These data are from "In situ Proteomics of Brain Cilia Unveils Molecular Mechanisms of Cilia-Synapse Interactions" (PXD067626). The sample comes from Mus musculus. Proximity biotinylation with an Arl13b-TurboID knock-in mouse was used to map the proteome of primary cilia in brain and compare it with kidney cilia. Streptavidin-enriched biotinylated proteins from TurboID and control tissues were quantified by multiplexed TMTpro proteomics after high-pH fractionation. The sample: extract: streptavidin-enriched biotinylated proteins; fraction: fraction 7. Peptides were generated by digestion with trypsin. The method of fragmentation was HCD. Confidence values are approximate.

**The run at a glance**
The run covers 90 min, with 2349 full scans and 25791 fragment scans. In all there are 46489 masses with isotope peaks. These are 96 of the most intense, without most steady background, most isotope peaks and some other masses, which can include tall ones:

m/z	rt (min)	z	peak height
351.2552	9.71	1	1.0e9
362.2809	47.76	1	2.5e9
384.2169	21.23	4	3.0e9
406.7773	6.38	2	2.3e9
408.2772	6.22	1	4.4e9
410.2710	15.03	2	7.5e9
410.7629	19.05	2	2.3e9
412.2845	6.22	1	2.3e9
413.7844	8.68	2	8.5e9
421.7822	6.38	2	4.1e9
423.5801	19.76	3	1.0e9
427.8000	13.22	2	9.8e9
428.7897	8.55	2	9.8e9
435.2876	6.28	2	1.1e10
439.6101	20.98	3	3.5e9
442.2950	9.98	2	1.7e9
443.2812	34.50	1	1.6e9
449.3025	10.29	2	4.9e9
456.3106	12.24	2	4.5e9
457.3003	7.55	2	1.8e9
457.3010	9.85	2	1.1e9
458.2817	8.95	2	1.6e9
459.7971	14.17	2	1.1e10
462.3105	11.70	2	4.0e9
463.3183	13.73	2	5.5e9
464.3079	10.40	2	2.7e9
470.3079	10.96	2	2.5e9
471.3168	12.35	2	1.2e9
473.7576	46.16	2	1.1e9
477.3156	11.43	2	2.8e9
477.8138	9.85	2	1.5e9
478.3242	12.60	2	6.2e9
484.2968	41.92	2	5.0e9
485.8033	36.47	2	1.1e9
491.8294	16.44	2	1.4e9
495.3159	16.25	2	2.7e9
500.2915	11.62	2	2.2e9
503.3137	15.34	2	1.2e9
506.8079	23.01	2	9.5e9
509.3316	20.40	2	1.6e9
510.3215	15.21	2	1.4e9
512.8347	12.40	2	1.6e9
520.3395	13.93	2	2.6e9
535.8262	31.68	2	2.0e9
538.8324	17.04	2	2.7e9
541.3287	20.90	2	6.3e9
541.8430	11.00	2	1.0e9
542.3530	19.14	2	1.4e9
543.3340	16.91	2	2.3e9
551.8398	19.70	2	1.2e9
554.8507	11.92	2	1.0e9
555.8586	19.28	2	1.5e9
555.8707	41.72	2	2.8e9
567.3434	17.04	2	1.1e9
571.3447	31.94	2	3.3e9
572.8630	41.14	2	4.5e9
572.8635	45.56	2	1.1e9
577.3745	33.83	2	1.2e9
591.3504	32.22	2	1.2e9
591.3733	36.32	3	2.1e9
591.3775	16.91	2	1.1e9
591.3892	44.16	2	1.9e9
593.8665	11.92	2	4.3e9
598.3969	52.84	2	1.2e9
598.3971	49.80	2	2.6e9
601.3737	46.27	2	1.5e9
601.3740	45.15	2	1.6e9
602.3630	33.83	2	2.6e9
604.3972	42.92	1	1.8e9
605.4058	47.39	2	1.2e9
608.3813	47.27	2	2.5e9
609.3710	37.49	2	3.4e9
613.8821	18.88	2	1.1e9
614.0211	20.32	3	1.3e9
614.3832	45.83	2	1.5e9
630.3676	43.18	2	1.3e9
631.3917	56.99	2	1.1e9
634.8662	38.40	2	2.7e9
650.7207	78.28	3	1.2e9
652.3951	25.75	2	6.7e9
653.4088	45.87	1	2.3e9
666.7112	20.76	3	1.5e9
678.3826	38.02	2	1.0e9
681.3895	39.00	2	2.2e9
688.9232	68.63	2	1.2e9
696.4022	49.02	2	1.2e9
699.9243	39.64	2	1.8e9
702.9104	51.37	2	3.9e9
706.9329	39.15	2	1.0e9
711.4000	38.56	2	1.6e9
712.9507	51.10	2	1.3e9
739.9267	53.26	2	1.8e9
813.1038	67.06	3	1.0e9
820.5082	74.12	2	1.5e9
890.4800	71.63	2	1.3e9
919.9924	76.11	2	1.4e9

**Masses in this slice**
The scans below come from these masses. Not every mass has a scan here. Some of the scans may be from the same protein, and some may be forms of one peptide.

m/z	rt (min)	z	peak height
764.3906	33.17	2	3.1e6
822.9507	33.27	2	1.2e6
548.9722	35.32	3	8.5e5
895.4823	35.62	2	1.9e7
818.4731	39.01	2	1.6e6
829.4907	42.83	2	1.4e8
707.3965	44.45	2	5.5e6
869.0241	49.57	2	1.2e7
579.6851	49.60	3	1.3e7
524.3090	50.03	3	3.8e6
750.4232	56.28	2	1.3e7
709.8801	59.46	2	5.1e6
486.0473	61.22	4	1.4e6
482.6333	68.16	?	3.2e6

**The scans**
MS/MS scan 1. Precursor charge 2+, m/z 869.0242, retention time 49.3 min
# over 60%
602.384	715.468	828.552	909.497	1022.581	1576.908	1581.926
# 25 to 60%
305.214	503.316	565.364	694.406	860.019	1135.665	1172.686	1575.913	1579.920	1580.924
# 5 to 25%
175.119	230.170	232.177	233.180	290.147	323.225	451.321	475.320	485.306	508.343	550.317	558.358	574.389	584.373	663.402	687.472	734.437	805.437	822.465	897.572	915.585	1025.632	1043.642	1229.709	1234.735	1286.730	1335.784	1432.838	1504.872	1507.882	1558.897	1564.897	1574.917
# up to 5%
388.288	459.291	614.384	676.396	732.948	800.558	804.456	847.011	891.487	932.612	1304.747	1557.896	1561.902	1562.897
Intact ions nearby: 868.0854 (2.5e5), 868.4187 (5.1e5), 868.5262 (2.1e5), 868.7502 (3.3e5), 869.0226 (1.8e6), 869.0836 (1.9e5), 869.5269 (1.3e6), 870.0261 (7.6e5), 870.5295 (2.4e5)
What each peak is:
mz,ion
305.214,cleaved tag
451.321,y1
475.320,a2
485.306,b2-H2O
503.316,b2
508.343,y2
565.364,y3
574.389,a3
584.373,b3-H2O
602.384,b3
676.396,y4-H2O
687.472,a4
694.406,y4
715.468,b4
800.558,a5
804.456,y5-H2O
805.437,y5-NH3
822.465,y5
828.552,b5
860.019,p-H2O(2+)
891.487,y6-H2O
897.572,b6-H2O
909.497,y6
915.585,b6
1022.581,y7
1025.632,b7-H2O
1043.642,b7
1135.665,y8
1172.686,b8
1229.709,b9
1234.735,y9
1286.730,b10
1335.784,y10
Match: (+304.21)-PTVIISQEGGK(+304.21), probability 99%

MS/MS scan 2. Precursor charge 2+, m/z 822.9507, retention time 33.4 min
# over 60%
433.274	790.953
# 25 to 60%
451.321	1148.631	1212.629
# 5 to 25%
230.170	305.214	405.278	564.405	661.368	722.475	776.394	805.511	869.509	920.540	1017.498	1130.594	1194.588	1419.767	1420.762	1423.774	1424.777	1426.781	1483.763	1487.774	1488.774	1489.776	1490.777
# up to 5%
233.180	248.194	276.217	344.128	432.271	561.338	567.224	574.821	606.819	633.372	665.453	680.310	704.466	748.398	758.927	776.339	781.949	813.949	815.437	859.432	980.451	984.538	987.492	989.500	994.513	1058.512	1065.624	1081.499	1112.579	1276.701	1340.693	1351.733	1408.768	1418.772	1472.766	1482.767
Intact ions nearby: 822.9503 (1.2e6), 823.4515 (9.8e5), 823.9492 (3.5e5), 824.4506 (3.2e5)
What each peak is:
mz,ion
305.214,cleaved tag
344.128,internal PMD
405.278,a1
433.274,b1
451.321,y1
564.405,y2
574.821,y8-CH4SO(2+)
606.819,y8(2+)
633.372,a3
661.368,b3
665.453,y3
704.466,y4-H2O
722.475,y4
748.398,a4
776.394,b4
790.953,p-CH4SO(2+)
805.511,y5-CH4SO
813.949,p-H2O(2+)
859.432,b5-CH4SO
869.509,y5
920.540,y6-CH4SO
980.451,b6
984.538,y6
1017.498,b7-CH4SO
1081.499,b7
1148.631,y8-CH4SO
1194.588,b8
1212.629,y8
Match: (+304.21)-QPMDM(+15.99)GTIK(+304.21), probability 99%

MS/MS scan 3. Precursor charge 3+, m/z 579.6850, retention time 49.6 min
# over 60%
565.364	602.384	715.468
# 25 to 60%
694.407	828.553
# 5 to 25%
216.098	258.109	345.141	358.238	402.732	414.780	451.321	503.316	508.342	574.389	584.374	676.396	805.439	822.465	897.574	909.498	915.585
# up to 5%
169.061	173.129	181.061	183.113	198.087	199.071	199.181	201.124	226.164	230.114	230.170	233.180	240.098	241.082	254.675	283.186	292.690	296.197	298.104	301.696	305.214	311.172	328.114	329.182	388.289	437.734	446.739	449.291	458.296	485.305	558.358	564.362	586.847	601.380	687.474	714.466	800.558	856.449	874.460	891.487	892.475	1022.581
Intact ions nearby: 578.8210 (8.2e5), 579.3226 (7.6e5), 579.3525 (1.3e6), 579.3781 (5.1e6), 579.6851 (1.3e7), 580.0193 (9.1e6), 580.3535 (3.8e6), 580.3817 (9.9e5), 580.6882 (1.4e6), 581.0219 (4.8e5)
The same neutral mass as scan 1, at another charge and at about the same time. Recurring here: that scan's b6, y1, y2, y3, y4, y5, y6 and y7.
What each peak is:
mz,ion
173.129,internal TV-CO
183.113,internal TV-H2O
198.087,internal SQ-H2O
201.124,internal TV
216.098,internal SQ
226.164,y1(2+)
230.114,internal QE-CO
240.098,internal QE-H2O
254.675,y2(2+)
258.109,internal QE
283.186,y3(2+)
305.214,cleaved tag
311.172,internal ISQ-H2O
329.182,internal ISQ
345.141,internal SQE
402.732,y5-H2O(2+)
446.739,y6-NH3(2+)
451.321,y1
485.305,b2-H2O
503.316,b2
508.342,y2
565.364,y3
574.389,a3
584.374,b3-H2O
602.384,b3
676.396,y4-H2O
687.474,a4
694.407,y4
715.468,b4
800.558,a5
805.439,y5-NH3
822.465,y5
828.553,b5
891.487,y6-H2O
892.475,y6-NH3
897.574,b6-H2O
909.498,y6
915.585,b6
1022.581,y7
Match: (+304.21)-PTVIISQEGGK(+304.21), probability 99%

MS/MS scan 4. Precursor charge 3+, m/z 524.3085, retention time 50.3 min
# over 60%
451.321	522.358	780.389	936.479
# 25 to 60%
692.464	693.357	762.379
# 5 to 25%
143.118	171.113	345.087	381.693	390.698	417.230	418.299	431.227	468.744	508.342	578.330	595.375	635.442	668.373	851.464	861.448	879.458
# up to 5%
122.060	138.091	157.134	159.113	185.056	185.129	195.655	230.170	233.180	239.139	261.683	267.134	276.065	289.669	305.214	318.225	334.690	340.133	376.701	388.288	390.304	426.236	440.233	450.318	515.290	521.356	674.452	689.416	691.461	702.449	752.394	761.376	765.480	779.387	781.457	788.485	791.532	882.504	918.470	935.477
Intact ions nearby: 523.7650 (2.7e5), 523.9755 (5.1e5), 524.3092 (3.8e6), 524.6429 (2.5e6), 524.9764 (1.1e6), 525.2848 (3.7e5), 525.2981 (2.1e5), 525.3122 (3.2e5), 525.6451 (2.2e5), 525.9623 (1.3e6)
What each peak is:
mz,ion
143.118,internal GL-CO
157.134,internal LA-CO
171.113,internal GL
185.129,internal LA
261.683,y2(2+)
276.065,internal C(+57.02)D
305.214,cleaved tag
318.225,y3(2+)
390.304,a1
418.299,b1
451.321,y1
522.358,y2
578.330,b2
635.442,y3
674.452,y4-H2O
692.464,y4
693.357,b3
752.394,a4
762.379,b4-H2O
780.389,b4
791.532,y5
851.464,a5
861.448,b5-H2O
879.458,b5
918.470,b6-H2O
936.479,b6
Match: (+304.21)-IC(+57.02)DSVGLAK(+304.21), probability 99%

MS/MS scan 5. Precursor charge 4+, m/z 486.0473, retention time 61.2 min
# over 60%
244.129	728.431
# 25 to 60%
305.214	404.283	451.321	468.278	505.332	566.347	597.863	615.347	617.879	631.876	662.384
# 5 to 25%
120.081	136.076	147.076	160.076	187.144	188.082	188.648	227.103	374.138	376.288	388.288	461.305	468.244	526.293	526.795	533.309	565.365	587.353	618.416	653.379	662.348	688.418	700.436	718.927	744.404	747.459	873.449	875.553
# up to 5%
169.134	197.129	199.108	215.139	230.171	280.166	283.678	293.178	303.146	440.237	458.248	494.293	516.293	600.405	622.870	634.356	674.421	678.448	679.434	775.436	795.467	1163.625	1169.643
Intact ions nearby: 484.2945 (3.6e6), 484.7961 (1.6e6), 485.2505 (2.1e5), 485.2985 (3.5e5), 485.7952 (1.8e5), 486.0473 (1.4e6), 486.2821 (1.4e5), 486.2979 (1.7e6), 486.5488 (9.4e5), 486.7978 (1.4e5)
What each peak is:
mz,ion
136.076,immonium Y
283.678,y2(2+)
305.214,cleaved tag
376.288,a1
404.283,b1
451.321,y1
505.332,b2
516.293,internal YRPV
566.347,y2
597.863,y7(2+)
600.405,b3-H2O
618.416,b3
622.870,b8-H2O(2+)
631.876,b8(2+)
653.379,y8-H2O(2+)
662.384,y8(2+)
679.434,y3
688.418,b9(2+)
718.927,y9(2+)
747.459,b4
875.553,y5
Match: (+304.21)-VTLEYRPVIDK(+304.21), probability 99%

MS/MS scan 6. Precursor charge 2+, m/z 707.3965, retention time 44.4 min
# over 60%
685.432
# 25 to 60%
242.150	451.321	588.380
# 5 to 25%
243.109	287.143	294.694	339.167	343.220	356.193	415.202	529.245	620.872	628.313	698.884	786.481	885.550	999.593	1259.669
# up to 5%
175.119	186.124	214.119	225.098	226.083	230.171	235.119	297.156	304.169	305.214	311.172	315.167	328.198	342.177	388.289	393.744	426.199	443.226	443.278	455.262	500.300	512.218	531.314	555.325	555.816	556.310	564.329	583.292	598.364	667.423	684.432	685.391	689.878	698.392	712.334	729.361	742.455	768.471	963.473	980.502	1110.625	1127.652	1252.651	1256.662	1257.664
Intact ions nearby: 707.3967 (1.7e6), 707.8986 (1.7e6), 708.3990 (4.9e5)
What each peak is:
mz,ion
186.124,internal NV-CO
214.119,internal NV
235.119,internal PH
242.150,internal LQ
243.109,internal QN
287.143,b2
297.156,internal NVT-H2O
305.214,cleaved tag
315.167,internal NVT
342.177,internal QNV
356.193,internal LQN
393.744,y4(2+)
415.202,b3
443.226,internal QNVT
443.278,y5(2+)
451.321,y1
455.262,internal LQNV
500.300,y6(2+)
512.218,b4-NH3
529.245,b4
555.325,y7-H2O(2+)
555.816,y7-NH3(2+)
564.329,y7(2+)
588.380,y2
620.872,y8(2+)
628.313,b5
667.423,y3-H2O
685.432,y3
698.392,p-H2O(2+)
698.884,p-NH3(2+)
712.334,b6-NH3
729.361,b6
768.471,y4-H2O
786.481,y4
885.550,y5
963.473,b8
999.593,y6
1110.625,y7-NH3
1127.652,y7
Match: (+42.01)-MLQNVTPHK(+304.21), probability 99%

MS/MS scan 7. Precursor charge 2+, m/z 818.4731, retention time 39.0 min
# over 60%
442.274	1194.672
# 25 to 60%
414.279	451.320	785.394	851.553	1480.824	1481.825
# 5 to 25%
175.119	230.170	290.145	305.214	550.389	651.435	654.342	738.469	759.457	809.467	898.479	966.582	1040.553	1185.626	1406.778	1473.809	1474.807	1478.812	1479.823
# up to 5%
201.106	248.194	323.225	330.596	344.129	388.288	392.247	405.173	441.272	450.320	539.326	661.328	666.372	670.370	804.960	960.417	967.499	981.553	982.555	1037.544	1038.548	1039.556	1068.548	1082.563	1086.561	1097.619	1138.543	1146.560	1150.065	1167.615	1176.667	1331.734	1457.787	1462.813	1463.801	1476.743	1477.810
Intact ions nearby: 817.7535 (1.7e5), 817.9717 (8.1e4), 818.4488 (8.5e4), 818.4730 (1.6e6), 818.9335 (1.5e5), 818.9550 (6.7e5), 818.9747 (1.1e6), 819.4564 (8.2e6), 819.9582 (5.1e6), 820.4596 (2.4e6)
What each peak is:
mz,ion
305.214,cleaved tag
344.129,internal PMD
414.279,a1
442.274,b1
451.320,y1
539.326,b2
550.389,y2
651.435,y3
670.370,b3
738.469,y4
785.394,b4
809.467,p-H2O(2+)
851.553,y5
898.479,b5
966.582,y6
967.499,b6-H2O
1068.548,b7-H2O
1086.561,b7
1097.619,y7
1167.615,b8-H2O
1176.667,y8-H2O
1185.626,b8
1194.672,y8
Match: (+304.21)-HPMDLSTVK(+304.21), probability 99%

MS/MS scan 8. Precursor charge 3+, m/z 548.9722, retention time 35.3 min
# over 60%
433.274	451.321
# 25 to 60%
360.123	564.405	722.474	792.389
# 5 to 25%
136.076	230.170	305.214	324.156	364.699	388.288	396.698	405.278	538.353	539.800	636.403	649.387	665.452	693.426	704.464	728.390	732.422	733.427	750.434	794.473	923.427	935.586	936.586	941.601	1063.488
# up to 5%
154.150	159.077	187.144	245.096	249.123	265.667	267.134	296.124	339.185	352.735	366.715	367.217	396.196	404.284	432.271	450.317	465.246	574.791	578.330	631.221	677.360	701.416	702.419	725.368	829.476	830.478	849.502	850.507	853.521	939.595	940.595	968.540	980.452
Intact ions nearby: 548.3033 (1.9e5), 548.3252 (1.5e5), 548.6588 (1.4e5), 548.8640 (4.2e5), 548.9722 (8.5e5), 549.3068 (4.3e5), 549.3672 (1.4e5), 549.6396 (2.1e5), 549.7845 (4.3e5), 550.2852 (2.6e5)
Same neutral mass as scan 2, at another charge, but 2 min later. A modification may sit on another residue here, which would move the fragments between the two sites. Shared peaks include that scan's b1, b6, y1, y2, y3 and y4.
What each peak is:
mz,ion
159.077,internal GT
245.096,internal PM(+15.99)
305.214,cleaved tag
352.735,y4-H2O(2+)
360.123,internal PM(+15.99)D
405.278,a1
433.274,b1
451.321,y1
564.405,y2
665.452,y3
677.360,b3
704.464,y4-H2O
722.474,y4
728.390,b4-CH4SO
792.389,b4
853.521,y5
923.427,b5
968.540,y6
980.452,b6
1063.488,b7-H2O
Match: (+304.21)-QPM(+15.99)DMGTIK(+304.21), probability 99%

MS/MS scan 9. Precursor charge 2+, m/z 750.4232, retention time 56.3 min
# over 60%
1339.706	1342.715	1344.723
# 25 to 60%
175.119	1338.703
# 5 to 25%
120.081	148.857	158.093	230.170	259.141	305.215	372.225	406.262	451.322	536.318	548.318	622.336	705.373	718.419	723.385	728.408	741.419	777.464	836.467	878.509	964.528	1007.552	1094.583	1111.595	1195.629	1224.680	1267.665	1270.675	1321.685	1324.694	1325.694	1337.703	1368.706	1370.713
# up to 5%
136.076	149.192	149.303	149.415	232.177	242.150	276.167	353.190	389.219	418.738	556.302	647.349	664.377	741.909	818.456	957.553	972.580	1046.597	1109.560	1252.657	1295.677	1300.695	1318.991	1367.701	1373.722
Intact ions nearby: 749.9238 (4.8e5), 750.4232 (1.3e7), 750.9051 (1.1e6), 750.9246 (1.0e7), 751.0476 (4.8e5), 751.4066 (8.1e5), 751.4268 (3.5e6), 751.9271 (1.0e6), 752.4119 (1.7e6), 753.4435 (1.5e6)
What each peak is:
mz,ion
120.081,immonium F
158.093,y1-NH3
175.119,y1
259.141,y2-NH3
276.167,y2
305.215,cleaved tag
372.225,y3-NH3
389.219,internal IQF
406.262,b1
536.318,y4
622.336,b3
647.349,y5-NH3
664.377,y5
705.373,b4-H2O
723.385,b4
741.419,p-H2O(2+)
741.909,p-NH3(2+)
777.464,y6
818.456,b5-H2O
836.467,b5
878.509,y7
964.528,b6
1007.552,y8
1094.583,y9
1111.595,b7
1224.680,b8
Match: (+304.21)-TSETIQFLTR, probability 99%

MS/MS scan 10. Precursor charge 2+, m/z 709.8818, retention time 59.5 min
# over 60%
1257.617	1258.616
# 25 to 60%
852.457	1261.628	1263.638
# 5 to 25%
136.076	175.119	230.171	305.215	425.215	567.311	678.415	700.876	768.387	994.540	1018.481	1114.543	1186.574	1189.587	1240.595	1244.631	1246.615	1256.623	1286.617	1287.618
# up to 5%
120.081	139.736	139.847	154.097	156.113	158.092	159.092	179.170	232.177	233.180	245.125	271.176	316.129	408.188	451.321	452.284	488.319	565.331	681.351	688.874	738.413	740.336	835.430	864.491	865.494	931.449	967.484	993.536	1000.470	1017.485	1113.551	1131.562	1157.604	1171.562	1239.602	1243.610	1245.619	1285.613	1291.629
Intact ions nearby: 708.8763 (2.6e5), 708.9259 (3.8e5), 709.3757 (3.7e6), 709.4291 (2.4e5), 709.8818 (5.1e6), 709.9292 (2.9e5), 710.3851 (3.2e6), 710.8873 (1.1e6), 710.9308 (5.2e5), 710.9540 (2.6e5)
What each peak is:
mz,ion
120.081,immonium F
136.076,immonium Y
158.092,y1-NH3
175.119,y1
271.176,y2-NH3
305.215,cleaved tag
452.284,b1
488.319,y4
567.311,b2
681.351,b3
700.876,p-H2O(2+)
738.413,y6
768.387,b4
835.430,y7-NH3
852.457,y7
931.449,b5
967.484,y8
1000.470,b6-H2O
1018.481,b6
1113.551,b7-H2O
1114.543,b7-NH3
1131.562,b7
Match: (+304.21)-FDNSYSLLR, probability 99%

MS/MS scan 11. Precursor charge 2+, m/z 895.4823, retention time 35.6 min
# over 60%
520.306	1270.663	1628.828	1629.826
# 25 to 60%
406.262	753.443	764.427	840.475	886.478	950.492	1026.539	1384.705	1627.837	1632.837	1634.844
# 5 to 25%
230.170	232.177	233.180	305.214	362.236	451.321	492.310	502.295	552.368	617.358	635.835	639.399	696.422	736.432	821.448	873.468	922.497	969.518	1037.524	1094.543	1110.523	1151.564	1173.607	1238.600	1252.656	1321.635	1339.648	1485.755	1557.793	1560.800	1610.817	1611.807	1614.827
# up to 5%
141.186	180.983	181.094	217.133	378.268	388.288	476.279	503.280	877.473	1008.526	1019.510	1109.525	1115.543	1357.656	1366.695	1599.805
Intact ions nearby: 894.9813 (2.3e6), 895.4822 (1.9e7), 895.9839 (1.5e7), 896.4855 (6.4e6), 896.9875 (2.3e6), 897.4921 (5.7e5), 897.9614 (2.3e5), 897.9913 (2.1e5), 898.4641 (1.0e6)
What each peak is:
mz,ion
305.214,cleaved tag
378.268,a1
406.262,b1
451.321,y1
492.310,a2
502.295,b2-H2O
503.280,b2-NH3
520.306,b2
552.368,y2
617.358,b3
635.835,y10(2+)
639.399,y3
696.422,y4
736.432,a4
753.443,y5
764.427,b4
821.448,b5
840.475,y6
886.478,p-H2O(2+)
922.497,a6
950.492,b6
969.518,y7
1008.526,y8-H2O
1019.510,b7-H2O
1026.539,y8
1037.524,b7
1094.543,b8
1151.564,b9
1173.607,y9
1238.600,b10
1252.656,y10-H2O
1270.663,y10
1321.635,b11-H2O
1339.648,b11
1366.695,y11-H2O
1384.705,y11
Match: (+304.21)-TNPFGESGGSTK(+304.21), probability 99%

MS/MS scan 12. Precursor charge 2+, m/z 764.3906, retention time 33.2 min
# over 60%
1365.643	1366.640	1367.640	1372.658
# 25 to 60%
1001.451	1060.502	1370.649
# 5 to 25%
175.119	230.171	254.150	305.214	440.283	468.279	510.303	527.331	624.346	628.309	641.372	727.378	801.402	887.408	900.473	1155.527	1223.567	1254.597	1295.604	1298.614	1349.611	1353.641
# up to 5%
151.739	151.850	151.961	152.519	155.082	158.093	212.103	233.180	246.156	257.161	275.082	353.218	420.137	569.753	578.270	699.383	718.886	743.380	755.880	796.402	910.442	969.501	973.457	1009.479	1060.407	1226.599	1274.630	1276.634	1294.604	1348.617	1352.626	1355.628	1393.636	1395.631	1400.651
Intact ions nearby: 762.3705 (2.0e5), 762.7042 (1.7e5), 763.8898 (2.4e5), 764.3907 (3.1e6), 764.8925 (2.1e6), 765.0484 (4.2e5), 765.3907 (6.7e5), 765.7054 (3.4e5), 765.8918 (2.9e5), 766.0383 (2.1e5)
What each peak is:
mz,ion
158.093,y1-NH3
175.119,y1
254.150,internal PGV
257.161,y2-NH3
305.214,cleaved tag
353.218,internal PGVV
420.137,internal C(+57.02)VC(+57.02)
440.283,a1
468.279,b1
510.303,y5-NH3
527.331,y5
624.346,y6-NH3
628.309,b2
641.372,y6
699.383,a3
727.378,b3
755.880,p-NH3(2+)
801.402,y7
887.408,b4
900.473,y8
973.457,a5
1001.451,b5
1060.502,y9
1155.527,b7
1226.599,a8
1254.597,b8
Match: (+304.21)-YC(+57.02)VC(+57.02)NPGVVR, probability 99%

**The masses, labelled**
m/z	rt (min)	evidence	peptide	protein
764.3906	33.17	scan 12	(+304.21)-YC(+57.02)VC(+57.02)NPGVVR	Iqsec1
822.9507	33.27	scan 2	(+304.21)-QPMDM(+15.99)GTIK(+304.21)	Brd2
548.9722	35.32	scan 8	(+304.21)-QPM(+15.99)DMGTIK(+304.21)	Brd2
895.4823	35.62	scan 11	(+304.21)-TNPFGESGGSTK(+304.21)	Appl1
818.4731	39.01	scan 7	(+304.21)-HPMDLSTVK(+304.21)	Brd2 (or a close relative)
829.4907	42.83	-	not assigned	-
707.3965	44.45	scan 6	(+42.01)-MLQNVTPHK(+304.21)	Brd2
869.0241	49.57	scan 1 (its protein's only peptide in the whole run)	(+304.21)-PTVIISQEGGK(+304.21)	Fabp7 (rests on one peptide)
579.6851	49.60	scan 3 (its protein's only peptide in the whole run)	(+304.21)-PTVIISQEGGK(+304.21)	Fabp7 (rests on one peptide)
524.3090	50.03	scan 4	(+304.21)-IC(+57.02)DSVGLAK(+304.21)	Appl1
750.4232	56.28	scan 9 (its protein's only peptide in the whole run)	(+304.21)-TSETIQFLTR	Eef1akmt1 (rests on one peptide)
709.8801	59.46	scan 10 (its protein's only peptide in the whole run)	(+304.21)-FDNSYSLLR	Tmed8 (rests on one peptide)
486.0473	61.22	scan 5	(+304.21)-VTLEYRPVIDK(+304.21)	Sdha
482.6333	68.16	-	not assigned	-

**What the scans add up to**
- Scans 2, 6, 7 and 8: 3 peptides of Bromodomain-containing protein 2 (Brd2, Q7JJ13). These scans cover residues 1-9, 118-126 and 391-399 of its 798 residues. 1 of the peptides could also come from a close relative.
- Scans 4 and 11: 2 peptides of DCC-interacting protein 13-alpha (Appl1, Q8K3H0). These scans cover residues 478-489 and 614-622 of its 707 residues.